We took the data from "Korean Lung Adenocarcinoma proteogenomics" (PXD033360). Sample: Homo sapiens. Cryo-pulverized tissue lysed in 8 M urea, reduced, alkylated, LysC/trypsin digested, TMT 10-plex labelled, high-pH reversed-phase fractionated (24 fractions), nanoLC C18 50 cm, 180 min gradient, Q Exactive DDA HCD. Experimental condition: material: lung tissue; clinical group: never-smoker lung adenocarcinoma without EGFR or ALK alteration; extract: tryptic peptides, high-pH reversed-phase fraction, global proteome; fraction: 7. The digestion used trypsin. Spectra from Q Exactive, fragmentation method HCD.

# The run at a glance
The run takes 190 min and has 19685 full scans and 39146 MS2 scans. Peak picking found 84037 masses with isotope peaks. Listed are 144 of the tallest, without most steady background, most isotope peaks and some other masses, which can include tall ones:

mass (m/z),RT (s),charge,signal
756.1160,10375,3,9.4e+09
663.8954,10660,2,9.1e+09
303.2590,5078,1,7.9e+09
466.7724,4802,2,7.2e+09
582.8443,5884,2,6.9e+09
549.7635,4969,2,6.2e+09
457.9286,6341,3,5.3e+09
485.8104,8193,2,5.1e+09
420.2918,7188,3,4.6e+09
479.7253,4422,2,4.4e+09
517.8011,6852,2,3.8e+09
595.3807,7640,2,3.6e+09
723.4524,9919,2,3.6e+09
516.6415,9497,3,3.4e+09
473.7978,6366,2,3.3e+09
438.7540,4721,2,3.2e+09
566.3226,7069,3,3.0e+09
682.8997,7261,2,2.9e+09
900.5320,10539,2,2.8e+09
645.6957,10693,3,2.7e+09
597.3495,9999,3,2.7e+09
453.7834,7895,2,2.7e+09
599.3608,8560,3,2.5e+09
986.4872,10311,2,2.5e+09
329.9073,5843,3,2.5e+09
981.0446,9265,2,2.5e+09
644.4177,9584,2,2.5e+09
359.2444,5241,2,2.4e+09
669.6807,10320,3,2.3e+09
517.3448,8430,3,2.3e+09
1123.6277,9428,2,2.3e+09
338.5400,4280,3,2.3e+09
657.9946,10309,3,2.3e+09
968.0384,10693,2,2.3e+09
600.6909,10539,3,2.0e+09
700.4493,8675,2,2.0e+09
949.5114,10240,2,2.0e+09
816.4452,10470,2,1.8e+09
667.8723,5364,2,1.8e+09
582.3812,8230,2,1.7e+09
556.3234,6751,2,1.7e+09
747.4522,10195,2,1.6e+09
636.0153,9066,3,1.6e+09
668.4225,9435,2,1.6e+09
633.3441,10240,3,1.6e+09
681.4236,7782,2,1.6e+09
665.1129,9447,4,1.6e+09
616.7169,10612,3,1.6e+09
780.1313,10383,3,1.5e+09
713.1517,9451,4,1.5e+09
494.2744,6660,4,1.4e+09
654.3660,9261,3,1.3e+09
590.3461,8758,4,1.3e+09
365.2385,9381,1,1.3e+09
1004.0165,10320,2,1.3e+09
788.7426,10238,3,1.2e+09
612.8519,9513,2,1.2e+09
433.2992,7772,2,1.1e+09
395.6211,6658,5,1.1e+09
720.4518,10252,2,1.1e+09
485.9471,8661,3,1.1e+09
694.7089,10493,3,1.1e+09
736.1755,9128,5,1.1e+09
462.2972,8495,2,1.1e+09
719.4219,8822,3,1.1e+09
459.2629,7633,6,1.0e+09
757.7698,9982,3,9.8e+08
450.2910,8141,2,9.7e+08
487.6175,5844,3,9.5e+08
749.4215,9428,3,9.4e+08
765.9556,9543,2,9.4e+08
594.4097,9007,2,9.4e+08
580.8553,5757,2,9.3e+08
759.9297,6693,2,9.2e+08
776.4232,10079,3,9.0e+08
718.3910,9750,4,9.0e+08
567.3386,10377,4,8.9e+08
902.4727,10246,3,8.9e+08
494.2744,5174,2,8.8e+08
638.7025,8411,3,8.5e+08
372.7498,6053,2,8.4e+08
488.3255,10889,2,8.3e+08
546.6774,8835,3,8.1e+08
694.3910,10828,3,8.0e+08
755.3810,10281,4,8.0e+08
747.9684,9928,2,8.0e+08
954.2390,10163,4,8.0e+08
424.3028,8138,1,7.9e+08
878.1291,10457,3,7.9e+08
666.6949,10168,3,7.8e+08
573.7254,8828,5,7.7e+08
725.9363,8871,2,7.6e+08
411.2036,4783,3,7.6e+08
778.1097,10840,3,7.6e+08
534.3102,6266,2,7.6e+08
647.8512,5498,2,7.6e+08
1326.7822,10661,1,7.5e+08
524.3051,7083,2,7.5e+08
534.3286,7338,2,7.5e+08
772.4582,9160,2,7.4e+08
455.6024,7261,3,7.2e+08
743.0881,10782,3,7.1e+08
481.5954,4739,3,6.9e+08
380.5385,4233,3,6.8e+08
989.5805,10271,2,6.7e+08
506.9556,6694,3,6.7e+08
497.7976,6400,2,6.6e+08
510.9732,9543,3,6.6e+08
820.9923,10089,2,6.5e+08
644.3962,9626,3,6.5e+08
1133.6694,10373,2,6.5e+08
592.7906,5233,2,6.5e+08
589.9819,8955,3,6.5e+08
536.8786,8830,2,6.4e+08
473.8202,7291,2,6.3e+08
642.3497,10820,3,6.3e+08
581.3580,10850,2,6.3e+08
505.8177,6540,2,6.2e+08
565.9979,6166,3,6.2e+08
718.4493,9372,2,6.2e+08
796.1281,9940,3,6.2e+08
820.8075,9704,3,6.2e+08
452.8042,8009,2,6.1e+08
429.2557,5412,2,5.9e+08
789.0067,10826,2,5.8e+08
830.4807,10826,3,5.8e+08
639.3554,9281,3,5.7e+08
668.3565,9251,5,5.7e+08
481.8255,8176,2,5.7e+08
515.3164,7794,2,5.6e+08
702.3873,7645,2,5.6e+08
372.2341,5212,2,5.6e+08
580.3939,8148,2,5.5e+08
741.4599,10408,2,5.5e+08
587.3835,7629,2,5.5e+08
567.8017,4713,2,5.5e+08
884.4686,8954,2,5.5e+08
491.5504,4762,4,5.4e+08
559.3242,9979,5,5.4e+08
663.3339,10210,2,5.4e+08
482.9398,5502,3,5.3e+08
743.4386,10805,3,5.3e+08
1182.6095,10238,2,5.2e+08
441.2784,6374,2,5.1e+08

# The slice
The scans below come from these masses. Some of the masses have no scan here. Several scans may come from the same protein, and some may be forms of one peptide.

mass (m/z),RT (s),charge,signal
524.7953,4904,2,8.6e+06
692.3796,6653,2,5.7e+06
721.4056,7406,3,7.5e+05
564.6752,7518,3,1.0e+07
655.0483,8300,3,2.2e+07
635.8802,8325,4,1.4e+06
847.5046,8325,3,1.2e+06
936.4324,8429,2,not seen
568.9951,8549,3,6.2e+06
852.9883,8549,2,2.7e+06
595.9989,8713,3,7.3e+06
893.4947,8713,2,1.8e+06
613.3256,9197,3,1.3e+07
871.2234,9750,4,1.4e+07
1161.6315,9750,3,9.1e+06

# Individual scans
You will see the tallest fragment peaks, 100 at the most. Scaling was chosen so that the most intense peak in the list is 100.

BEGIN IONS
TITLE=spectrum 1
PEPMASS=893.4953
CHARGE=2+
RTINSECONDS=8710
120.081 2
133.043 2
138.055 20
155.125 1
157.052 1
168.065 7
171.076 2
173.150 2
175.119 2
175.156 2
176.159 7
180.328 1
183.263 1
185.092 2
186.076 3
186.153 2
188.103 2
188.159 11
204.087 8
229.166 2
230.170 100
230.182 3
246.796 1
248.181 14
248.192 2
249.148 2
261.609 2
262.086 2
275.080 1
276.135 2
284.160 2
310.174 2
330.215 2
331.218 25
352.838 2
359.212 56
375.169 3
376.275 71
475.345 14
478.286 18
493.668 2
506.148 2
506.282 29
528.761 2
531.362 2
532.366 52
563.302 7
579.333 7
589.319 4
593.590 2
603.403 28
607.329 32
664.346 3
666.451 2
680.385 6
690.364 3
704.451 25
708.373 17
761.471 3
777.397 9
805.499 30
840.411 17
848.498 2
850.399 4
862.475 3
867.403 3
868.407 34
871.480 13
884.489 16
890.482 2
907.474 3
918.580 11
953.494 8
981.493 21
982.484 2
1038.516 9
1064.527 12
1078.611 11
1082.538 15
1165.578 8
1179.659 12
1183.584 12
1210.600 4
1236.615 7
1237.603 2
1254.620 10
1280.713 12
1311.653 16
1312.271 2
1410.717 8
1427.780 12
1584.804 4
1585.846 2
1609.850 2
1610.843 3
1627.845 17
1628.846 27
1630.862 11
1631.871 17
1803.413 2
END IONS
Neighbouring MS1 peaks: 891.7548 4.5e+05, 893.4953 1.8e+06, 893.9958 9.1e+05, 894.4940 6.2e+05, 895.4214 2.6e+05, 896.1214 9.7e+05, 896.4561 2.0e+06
Best candidate: (+229.16)-EFTTC(+57.02)LTTAGVK(+229.16)
Match confidence: secure, 99%
Close rivals: -
From: Protein FAM114A2 (FAM114A2, Q9NRY5)
Peak identities:
230.170 tag ion
376.275 y1
359.212 b1
532.366 y3
868.407 b5
607.329 b3
805.499 y6
506.282 b2
603.403 y4
331.218 a1
704.451 y5
981.493 b6
478.286 a2
708.373 b4
840.411 a5
884.489 p-H2O^2
1311.653 b10
1082.538 b7
475.345 y2
1064.527 b7-H2O
1280.713 y10
1427.780 y11
1179.659 y9
1183.584 b8
918.580 y7
1078.611 y8
1254.620 b9
1165.578 b8-H2O
1410.717 b11
953.494 a6
579.333 a3
1236.615 b9-H2O
680.385 a4
850.399 b5-H2O
589.319 b3-H2O
690.364 b4-H2O
375.169 int TC(+57.02)L
120.081 immonium F
133.043 immonium C(cam)
262.086 int TC(+57.02)

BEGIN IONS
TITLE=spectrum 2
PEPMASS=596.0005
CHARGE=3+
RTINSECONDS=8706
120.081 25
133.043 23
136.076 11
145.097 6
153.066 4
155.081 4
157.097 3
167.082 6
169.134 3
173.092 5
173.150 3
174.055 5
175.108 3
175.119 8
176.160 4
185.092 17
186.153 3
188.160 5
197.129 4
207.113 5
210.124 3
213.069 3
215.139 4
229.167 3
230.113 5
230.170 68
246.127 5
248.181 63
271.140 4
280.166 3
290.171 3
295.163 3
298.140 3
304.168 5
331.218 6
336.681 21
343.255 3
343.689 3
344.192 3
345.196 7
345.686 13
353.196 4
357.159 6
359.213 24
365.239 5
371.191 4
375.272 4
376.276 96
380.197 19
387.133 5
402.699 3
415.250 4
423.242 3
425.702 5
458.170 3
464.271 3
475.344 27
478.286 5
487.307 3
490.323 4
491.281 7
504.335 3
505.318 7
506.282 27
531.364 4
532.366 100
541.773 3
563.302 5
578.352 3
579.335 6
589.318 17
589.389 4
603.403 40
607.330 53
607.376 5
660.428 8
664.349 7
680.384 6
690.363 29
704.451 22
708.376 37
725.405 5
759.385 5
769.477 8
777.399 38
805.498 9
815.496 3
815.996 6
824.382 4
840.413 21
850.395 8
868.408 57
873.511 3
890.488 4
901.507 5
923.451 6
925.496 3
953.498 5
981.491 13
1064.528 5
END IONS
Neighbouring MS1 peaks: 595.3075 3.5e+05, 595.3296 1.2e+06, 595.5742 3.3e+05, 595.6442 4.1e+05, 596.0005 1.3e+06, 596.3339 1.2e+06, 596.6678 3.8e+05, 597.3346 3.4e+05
Same neutral mass as scan 1, in a different charge state and at about the same time. Recurring here: scan 1's b5, b6, y1, y2, y3, y4, y5 and y6.
Best candidate: (+229.16)-EFTTC(+57.02)LTTAGVK(+229.16)
Match confidence: secure, 99%
Close rivals: -
From: Protein FAM114A2 (FAM114A2, Q9NRY5)
Peak identities:
532.366 y3
376.276 y1
230.170 tag ion
868.408 b5
607.330 b3
603.403 y4
708.376 b4
690.363 b4-H2O
506.282 b2
475.344 y2
120.081 immonium F
359.213 b1
133.043 immonium C(cam)
704.451 y5
840.413 a5
589.318 b3-H2O
981.491 b6
805.498 y6
850.395 b5-H2O
331.218 a1
145.097 int TA-CO
680.384 a4
579.335 a3
1064.528 b7-H2O
173.092 int TA
478.286 a2
953.498 a6
230.113 int TAG
197.129 int LT-H2O
215.139 int LT
155.081 int TA-H2O
157.097 int GV

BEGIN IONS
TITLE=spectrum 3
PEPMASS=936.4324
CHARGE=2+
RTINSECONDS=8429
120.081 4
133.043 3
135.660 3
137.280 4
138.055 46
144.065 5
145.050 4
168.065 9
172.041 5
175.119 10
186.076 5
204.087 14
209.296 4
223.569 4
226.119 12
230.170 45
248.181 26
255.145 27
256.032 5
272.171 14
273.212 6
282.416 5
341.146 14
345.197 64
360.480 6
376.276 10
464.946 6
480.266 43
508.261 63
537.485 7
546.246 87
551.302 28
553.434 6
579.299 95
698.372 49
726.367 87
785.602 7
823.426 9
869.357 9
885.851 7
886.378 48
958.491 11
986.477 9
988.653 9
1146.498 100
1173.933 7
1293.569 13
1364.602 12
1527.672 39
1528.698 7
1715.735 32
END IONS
Best candidate: (+229.16)-DYAFPYPQDC(+57.02)NPR
Match confidence: secure, 99%
Close rivals: -
From: Peptidase inhibitor 15 (PI15, O43692)
Peak identities:
1146.498 y9
579.299 b3
726.367 b4
546.246 y4
345.197 b1
508.261 b2
698.372 a4
886.378 y7
230.170 tag ion
480.266 a2
1527.672 y12
551.302 a3
255.145 y2-NH3
272.171 y2
341.146 int PQD
1293.569 y10
226.119 int PQ
1364.602 y11
958.491 a6
175.119 y1
823.426 b5
986.477 b6
869.357 y7-NH3
120.081 immonium F
133.043 immonium C(cam)

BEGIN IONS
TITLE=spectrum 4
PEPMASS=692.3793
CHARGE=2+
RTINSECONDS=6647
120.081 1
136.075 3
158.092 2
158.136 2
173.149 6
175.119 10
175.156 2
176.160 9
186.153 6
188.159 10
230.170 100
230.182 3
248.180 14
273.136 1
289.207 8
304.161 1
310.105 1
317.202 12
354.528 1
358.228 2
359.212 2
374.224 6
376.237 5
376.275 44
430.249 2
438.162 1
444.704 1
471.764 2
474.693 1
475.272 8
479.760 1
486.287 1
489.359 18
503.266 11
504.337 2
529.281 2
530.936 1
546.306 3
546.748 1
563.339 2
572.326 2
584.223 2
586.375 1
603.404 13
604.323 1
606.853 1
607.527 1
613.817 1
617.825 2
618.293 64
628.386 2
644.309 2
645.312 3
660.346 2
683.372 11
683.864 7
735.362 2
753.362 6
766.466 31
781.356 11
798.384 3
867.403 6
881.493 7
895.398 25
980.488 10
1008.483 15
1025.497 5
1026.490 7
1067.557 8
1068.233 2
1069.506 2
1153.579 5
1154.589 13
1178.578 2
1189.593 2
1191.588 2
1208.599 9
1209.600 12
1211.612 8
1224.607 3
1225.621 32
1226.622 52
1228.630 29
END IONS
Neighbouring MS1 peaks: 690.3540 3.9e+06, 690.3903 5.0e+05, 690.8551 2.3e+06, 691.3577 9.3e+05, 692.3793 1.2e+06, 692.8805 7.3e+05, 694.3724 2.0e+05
Best candidate: (+229.16)-SGEDYNLK(+229.16)
Match confidence: secure, 99%
Close rivals: -
From: Protein SGT1 homolog (SUGT1, Q9Y2Z0)
Peak identities:
230.170 tag ion
618.293 b4
376.275 y1
766.466 y4
895.398 b6
489.359 y2
1008.483 b7
603.404 y3
317.202 b1
503.266 b3
683.372 p-H2O^2
781.356 b5
980.488 a7
475.272 a3
289.207 a1
1067.557 y7
683.864 p-NH3^2
881.493 y5
374.224 b2
867.403 a6
753.362 a5
136.075 immonium Y
586.375 y3-NH3

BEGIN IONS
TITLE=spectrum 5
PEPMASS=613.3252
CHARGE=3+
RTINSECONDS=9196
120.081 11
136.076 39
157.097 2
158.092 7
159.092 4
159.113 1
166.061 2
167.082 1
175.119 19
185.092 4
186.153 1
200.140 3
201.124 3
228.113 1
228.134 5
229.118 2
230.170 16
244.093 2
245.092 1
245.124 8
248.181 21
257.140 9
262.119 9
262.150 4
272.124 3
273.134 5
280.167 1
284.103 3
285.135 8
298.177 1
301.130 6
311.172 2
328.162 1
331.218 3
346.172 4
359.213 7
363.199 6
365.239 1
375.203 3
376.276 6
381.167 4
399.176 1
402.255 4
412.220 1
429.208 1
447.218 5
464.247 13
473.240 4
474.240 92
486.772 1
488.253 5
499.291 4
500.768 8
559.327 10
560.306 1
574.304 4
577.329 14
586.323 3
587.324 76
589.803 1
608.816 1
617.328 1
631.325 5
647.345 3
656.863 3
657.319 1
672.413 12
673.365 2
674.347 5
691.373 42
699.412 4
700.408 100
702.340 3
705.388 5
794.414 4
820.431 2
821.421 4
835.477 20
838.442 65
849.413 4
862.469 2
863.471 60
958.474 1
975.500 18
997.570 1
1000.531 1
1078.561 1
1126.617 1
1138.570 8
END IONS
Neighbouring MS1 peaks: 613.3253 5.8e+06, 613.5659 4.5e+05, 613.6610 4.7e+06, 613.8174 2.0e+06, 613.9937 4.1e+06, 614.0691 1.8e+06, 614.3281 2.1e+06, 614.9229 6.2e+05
Best candidate: (+229.16)-EDILYHFNLTTSR
Match confidence: secure, 99%
Close rivals: -
From: Uridine phosphorylase 1 (UPP1, Q16831)
Peak identities:
700.408 b4
474.240 b2
587.324 b3
838.442 y7
863.471 b5
691.373 y6
136.076 immonium Y
835.477 a5
175.119 y1
975.500 y8
230.170 tag ion
577.329 y5
464.247 y4
672.413 a4
120.081 immonium F
559.327 a3
262.119 int FN
257.140 int HF-CO
285.135 int HF
500.768 b6^2
1138.570 y9
245.124 y2-NH3
359.213 b1
158.092 y1-NH3
363.199 y3
301.130 int YH
273.134 int YH-CO
674.347 y6-NH3
488.253 y8^2
447.218 y4-NH3
631.325 b8^2
228.134 int NL
821.421 y7-NH3
262.150 y2
574.304 b7^2
346.172 y3-NH3
331.218 a1
200.140 int NL-CO
375.203 int FNL
201.124 int DI-CO
820.431 y7-H2O
229.118 int DI
673.365 y6-H2O
958.474 y8-NH3
560.306 y5-NH3
280.167 y5-H2O^2
399.176 int HFN
617.328 y10-H2O^2
1000.531 b6

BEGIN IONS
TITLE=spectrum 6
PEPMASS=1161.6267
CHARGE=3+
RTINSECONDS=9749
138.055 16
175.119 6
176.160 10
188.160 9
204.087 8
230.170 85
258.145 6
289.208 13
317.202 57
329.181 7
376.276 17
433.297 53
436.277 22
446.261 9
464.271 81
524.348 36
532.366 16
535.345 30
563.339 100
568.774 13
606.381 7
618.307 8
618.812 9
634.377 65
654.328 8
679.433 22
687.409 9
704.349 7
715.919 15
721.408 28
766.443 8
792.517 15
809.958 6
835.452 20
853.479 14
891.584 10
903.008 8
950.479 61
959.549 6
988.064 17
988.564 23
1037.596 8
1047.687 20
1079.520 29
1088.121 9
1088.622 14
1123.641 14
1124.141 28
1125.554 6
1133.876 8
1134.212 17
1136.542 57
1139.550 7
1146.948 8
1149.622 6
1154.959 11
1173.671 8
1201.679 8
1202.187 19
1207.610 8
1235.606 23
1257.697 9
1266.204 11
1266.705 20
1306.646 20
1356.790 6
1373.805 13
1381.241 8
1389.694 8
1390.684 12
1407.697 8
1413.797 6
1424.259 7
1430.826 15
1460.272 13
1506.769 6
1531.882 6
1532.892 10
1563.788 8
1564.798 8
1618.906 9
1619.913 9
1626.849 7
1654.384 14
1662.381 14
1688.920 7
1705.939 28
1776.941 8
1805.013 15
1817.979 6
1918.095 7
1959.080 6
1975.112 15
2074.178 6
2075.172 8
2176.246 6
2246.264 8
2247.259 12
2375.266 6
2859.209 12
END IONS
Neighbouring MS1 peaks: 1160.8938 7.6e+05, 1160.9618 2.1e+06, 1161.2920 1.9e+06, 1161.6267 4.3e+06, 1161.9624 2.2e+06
Best candidate: (+229.16)-SFVASNDEGVATVGLVSSTGPGGDRVLFVGK(+229.16) via the M+2 peak
Match confidence: secure, 99%
Close rivals: -
From: Plexin-B2 (PLXNB2, O15031)
Peak identities:
563.339 b3
230.170 tag ion
464.271 b2
634.377 b4
950.479 b7
1136.542 b9
317.202 b1
433.297 y2
524.348 y7^2
535.345 a3
1079.520 b8
721.408 b5
1705.939 y15
1124.141 y21^2 13C
1235.606 b10
988.564 y18^2 13C
679.433 y4
436.277 a2
1047.687 y7
835.452 b6
1266.705 y24^2 13C
1306.646 b11
1202.187 y23^2 13C
988.064 y18^2
376.276 y1
532.366 y3
715.919 y12^2
1975.112 y18
1430.826 y12
1805.013 y16
792.517 y5
1088.622 y20^2 13C
1123.641 y21^2
853.479 y15^2
289.208 a1
1373.805 y11
2247.259 y21 13C
1154.959 p-H2O^3
1266.204 y24^2
1532.892 y13 13C
891.584 y6
1619.913 y14 13C
446.261 b2-H2O
1088.121 y20^2
1257.697 y24-NH3^2
687.409 y11^2
1618.906 y14
2075.172 y19 13C
1389.694 b12-H2O
1564.798 b14 13C
766.443 y13^2
903.008 y16^2
1037.596 y19^2
1407.697 b12
2246.264 y21
1201.679 y23^2
1207.610 a10
1563.788 b14
1424.259 y27^2
606.381 a4
1688.920 y15-NH3
329.181 int GVAT
1918.095 y17
1506.769 b13
1531.882 y13
809.958 y14^2
1356.790 y11-NH3
1413.797 y12-NH3
258.145 int VAS
959.549 y17^2
2074.178 y19

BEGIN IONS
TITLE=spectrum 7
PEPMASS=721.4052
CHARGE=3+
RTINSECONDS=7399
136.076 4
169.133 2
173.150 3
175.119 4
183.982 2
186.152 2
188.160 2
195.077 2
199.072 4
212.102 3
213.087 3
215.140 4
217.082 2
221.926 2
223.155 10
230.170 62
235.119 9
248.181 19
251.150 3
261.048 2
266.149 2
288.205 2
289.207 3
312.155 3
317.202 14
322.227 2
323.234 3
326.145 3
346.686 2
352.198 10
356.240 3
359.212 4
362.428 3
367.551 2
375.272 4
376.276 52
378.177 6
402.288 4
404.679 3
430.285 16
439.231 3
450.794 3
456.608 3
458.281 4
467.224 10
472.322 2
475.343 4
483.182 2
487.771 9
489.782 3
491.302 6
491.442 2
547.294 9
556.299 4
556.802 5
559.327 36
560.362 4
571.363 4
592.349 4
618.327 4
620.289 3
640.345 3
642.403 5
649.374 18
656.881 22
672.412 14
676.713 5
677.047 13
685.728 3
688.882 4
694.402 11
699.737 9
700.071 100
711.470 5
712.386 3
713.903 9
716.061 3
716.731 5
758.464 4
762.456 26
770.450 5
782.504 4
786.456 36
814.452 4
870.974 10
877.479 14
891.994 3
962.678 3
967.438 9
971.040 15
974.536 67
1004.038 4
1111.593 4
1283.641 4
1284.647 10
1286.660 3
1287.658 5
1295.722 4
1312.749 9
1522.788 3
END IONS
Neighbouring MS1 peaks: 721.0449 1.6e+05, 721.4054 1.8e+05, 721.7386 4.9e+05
Best candidate: (+229.16)-SLELNPNNSTAM(+15.99)LRK(+229.16)
Match confidence: probable, 90%
Close rivals: -
From: Protein SGT1 homolog (SUGT1, Q9Y2Z0)
Peak identities:
700.071 p-CH4SO^3
230.170 tag ion
376.276 y1
786.456 b5
559.327 b3
656.881 y10-CH4SO^2
430.285 b2
672.412 b4
317.202 b1
1312.749 y10-CH4SO
402.288 a2
758.464 a5
688.882 y10^2
1111.593 b8
323.234 y3^2
640.345 y9^2
439.231 int LNPN
289.207 a1
326.145 int NPN

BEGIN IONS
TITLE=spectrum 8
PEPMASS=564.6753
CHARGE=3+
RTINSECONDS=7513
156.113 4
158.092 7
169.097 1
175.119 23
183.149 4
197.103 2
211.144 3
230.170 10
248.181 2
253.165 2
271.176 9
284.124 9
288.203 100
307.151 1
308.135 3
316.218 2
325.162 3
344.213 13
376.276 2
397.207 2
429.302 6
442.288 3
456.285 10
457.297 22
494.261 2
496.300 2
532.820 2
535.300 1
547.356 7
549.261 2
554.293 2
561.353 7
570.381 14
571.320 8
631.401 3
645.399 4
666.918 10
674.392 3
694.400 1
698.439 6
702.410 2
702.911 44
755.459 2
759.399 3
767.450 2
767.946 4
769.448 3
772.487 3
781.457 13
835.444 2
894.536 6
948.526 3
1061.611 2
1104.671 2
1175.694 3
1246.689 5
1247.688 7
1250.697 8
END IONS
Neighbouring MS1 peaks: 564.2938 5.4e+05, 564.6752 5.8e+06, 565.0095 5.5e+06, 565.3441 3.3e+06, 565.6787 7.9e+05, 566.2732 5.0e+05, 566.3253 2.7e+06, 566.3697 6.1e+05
Best candidate: (+229.16)-NIIQGRPLPADLR
Match confidence: secure, 99%
Close rivals: -
From: TBC1 domain family member 23 (TBC1D23, Q9NUY8)
Peak identities:
288.203 y2
702.911 b11^2
175.119 y1
457.297 b2
570.381 b3
781.457 y7
344.213 b1
456.285 b6^2
230.170 tag ion
284.124 int PAD
271.176 y2-NH3
571.320 y5
561.353 b8^2
158.092 y1-NH3
894.536 b6-NH3
429.302 a2
698.439 b4
183.149 int PL-CO
645.399 b10^2
211.144 int PL
397.207 int LPAD
316.218 a1
755.459 b5
554.293 y5-NH3
496.300 b7-NH3^2
1104.671 b8-NH3
494.261 int PLPAD
169.097 int PA
694.400 b11-NH3^2

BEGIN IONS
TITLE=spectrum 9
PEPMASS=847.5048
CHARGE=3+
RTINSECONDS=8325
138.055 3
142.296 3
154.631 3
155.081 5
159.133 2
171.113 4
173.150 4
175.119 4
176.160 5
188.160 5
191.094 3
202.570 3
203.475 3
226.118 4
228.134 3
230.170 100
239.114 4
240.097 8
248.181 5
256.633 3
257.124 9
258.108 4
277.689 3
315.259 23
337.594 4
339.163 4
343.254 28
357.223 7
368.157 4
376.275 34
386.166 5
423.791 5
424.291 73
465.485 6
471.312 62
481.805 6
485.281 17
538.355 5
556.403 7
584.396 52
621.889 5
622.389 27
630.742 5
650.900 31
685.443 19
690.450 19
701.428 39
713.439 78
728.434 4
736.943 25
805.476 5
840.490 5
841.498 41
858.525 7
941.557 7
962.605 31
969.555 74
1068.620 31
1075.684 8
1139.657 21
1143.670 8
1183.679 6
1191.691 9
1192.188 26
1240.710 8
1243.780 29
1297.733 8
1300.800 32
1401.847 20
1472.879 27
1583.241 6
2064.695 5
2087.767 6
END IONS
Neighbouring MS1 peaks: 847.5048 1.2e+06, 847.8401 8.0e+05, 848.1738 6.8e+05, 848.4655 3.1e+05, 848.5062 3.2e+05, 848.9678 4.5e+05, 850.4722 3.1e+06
Best candidate: (+229.16)-LQLEQQVATGPALDNK(+229.16)K(+229.16)
Match confidence: secure, 99%
Close rivals: -
From: Plexin-B2 (PLXNB2, O15031)
Peak identities:
230.170 tag ion
713.439 b4
969.555 b6
424.291 y3^2
471.312 b2
584.396 b3
841.498 b5
701.428 y9^2
376.275 y1
1300.800 y8
650.900 y8^2
962.605 y4
1068.620 b7
1243.780 y7
343.254 b1
1472.879 y10
622.389 y7^2
736.943 y10^2
315.259 a1
1139.657 b8
1401.847 y9
685.443 a4
257.124 int QQ
1240.710 b9
1297.733 b10
1075.684 y5
240.097 int EQ-H2O
941.557 a6
556.403 a3
481.805 y4^2
155.081 int GP
386.166 int EQQ
258.108 int EQ
728.434 y10-NH3^2
368.157 int EQQ-H2O
226.118 int GPA
171.113 int VA
228.134 int QV

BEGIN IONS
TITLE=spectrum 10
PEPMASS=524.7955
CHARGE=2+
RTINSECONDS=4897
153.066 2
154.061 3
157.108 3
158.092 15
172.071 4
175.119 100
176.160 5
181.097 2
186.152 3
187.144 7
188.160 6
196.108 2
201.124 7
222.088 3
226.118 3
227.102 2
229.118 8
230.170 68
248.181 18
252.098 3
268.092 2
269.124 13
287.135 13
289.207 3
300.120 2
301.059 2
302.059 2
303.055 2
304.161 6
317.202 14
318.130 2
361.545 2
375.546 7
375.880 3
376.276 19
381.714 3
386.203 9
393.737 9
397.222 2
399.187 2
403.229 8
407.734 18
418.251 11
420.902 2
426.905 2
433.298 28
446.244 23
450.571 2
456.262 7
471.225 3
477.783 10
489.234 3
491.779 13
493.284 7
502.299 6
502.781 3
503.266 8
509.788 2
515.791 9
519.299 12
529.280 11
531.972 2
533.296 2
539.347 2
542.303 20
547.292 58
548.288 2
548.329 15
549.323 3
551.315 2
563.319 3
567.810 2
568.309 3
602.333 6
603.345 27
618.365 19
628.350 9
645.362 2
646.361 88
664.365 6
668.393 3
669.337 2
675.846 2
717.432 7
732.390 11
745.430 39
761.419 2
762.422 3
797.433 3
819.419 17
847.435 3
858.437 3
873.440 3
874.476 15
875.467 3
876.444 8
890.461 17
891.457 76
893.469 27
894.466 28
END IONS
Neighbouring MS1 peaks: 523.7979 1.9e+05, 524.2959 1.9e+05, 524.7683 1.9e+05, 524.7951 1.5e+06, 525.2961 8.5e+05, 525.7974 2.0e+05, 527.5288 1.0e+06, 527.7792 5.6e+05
Best candidate: (+229.16)-SETVVER
Match confidence: secure, 99%
Close rivals: -
From: Plexin-B2 (PLXNB2, O15031)
Peak identities:
175.119 y1
646.361 b4
230.170 tag ion
547.292 b3
745.430 b5
603.345 y5
446.244 b2
618.365 a4
874.476 b6
158.092 y1-NH3
317.202 b1
287.135 y2-NH3
519.299 a3
529.280 b3-H2O
732.390 y6
418.251 a2
628.350 b4-H2O
386.203 y3-NH3
515.791 p-H2O^2
229.118 int VE
403.229 y3
201.124 int TV
717.432 a5
502.299 y4
304.161 y2
289.207 a1
157.108 y1-H2O

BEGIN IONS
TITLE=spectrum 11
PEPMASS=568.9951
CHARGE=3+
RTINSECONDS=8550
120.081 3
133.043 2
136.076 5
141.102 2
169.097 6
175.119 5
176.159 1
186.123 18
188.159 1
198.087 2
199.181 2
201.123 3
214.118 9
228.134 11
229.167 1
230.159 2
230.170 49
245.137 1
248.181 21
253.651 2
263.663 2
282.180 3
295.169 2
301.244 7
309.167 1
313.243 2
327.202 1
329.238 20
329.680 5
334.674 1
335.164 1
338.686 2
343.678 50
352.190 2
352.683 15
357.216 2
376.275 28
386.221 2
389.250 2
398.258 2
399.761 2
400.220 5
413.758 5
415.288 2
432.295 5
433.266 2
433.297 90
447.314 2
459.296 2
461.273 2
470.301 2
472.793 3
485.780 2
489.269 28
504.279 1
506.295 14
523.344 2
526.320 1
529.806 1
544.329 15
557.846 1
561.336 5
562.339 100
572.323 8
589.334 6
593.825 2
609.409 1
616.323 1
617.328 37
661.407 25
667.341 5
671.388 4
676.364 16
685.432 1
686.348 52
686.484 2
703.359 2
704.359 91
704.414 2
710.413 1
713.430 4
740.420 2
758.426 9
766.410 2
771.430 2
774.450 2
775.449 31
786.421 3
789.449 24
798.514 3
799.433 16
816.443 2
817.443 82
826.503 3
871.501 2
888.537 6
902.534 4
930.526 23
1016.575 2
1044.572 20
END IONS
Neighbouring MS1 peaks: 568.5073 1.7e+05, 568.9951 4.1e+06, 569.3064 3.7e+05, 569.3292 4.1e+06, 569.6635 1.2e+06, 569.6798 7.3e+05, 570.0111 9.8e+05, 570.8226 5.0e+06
Best candidate: (+229.16)-VC(+57.02)QSLINVEGK(+229.16)
Match confidence: secure, 99%
Close rivals: -
From: Type 1 phosphatidylinositol 4,5-bisphosphate 4-phosphatase (PIP4P1, Q86T03)
Peak identities:
562.339 y3
704.359 b4
433.297 y2
817.443 b5
686.348 b4-H2O
230.170 tag ion
617.328 b3
775.449 y5
376.275 y1
489.269 b2
661.407 y4
789.449 a5
930.526 b6
329.238 b1
1044.572 b7
186.123 int NV-CO
676.364 a4
799.433 b5-H2O
544.329 y3-H2O
228.134 int IN
758.426 y5-NH3
214.118 int NV
301.244 a1
589.334 a3
888.537 y6
902.534 a6
201.123 int SL
871.501 y6-NH3
461.273 a2
1016.575 a7
133.043 immonium C(cam)
415.288 y2-H2O
327.202 int INV

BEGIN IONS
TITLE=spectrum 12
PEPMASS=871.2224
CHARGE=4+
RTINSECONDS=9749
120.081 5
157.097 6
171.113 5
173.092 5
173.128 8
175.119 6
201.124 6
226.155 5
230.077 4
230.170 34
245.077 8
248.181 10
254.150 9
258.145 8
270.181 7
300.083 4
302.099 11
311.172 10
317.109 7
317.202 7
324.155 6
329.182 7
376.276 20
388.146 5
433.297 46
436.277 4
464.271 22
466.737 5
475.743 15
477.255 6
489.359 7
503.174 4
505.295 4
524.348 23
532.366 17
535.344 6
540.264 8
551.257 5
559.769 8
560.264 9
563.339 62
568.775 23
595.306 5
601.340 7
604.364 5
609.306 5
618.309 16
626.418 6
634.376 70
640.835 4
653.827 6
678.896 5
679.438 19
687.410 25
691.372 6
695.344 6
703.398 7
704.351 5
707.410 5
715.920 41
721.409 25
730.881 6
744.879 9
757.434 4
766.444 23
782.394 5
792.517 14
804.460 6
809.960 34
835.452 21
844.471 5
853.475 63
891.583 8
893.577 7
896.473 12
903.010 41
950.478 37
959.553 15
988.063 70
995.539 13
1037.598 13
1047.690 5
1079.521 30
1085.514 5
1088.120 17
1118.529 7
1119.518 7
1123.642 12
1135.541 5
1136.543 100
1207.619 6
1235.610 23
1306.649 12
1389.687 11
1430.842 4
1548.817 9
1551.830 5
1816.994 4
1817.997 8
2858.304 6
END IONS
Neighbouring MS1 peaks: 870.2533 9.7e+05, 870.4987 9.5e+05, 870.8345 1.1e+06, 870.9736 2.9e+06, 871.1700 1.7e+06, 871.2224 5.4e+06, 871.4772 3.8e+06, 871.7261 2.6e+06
Best candidate: (+229.16)-SFVASNDEGVATVGLVSSTGPGGDRVLFVGK(+229.16) via the M+1 peak
Match confidence: secure, 99%
Close rivals: -
From: Plexin-B2 (PLXNB2, O15031)
Peak identities:
1136.543 b9
988.063 y18^2
634.376 b4
853.475 y15^2
563.339 b3
433.297 y2
903.010 y16^2
715.920 y12^2
950.478 b7
230.170 tag ion
809.960 y14^2
1079.521 b8
687.410 y11^2
721.409 b5
524.348 y7^2
1235.610 b10
766.444 y13^2
464.271 b2
835.452 b6
376.276 y1
679.438 y4
1088.120 y20^2
532.366 y3
959.553 y17^2
792.517 y5
1037.598 y19^2
1123.642 y21^2
1306.649 b11
302.099 int DEG
1389.687 b12-H2O
258.145 int VAS
245.077 int DE
173.128 int TV-CO
891.583 y6
329.182 int GVAT
317.109 int SND
317.202 b1
270.181 int VGL
1118.529 b9-H2O
703.398 b5-H2O
1119.518 b9-NH3
1207.619 a10
157.097 int GV
535.344 a3
201.124 int TV
1047.690 y7
173.092 int AT
388.146 int ASND
844.471 y24^3
707.410 y12-NH3^2
120.081 immonium F
678.896 y11-NH3^2
171.113 int VA
1430.842 y12
230.077 int ND
436.277 a2
757.434 y13-H2O^2

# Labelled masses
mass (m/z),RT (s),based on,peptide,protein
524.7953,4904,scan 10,(+229.16)-SETVVER,PLXNB2
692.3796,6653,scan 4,(+229.16)-SGEDYNLK(+229.16),SUGT1
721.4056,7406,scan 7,(+229.16)-SLELNPNNSTAM(+15.99)LRK(+229.16),SUGT1
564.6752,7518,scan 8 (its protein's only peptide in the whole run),(+229.16)-NIIQGRPLPADLR,TBC1D23 (rests on one peptide)
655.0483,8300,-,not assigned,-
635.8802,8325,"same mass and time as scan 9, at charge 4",(+229.16)-LQLEQQVATGPALDNK(+229.16)K(+229.16),PLXNB2
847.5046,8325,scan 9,(+229.16)-LQLEQQVATGPALDNK(+229.16)K(+229.16),PLXNB2
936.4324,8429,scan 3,(+229.16)-DYAFPYPQDC(+57.02)NPR,PI15
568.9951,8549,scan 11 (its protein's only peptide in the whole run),(+229.16)-VC(+57.02)QSLINVEGK(+229.16),PIP4P1 (rests on one peptide)
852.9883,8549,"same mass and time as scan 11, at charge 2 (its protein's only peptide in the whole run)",(+229.16)-VC(+57.02)QSLINVEGK(+229.16),PIP4P1 (rests on one peptide)
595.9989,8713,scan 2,(+229.16)-EFTTC(+57.02)LTTAGVK(+229.16),FAM114A2
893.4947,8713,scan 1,(+229.16)-EFTTC(+57.02)LTTAGVK(+229.16),FAM114A2
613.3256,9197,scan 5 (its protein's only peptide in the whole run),(+229.16)-EDILYHFNLTTSR,UPP1 (rests on one peptide)
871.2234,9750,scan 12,(+229.16)-SFVASNDEGVATVGLVSSTGPGGDRVLFVGK(+229.16) via the M+1 peak,PLXNB2
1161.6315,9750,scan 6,(+229.16)-SFVASNDEGVATVGLVSSTGPGGDRVLFVGK(+229.16) via the M+2 peak,PLXNB2

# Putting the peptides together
- Scans 4 and 7: 2 peptides of Protein SGT1 homolog (SUGT1, Q9Y2Z0). These scans cover residues 71-85 and 214-221 of its 365 residues.
- Scans 6, 9, 10 and 12: 3 peptides of Plexin-B2 (PLXNB2, O15031). These scans cover residues 61-77, 142-172 and 1393-1399 of its 1838 residues.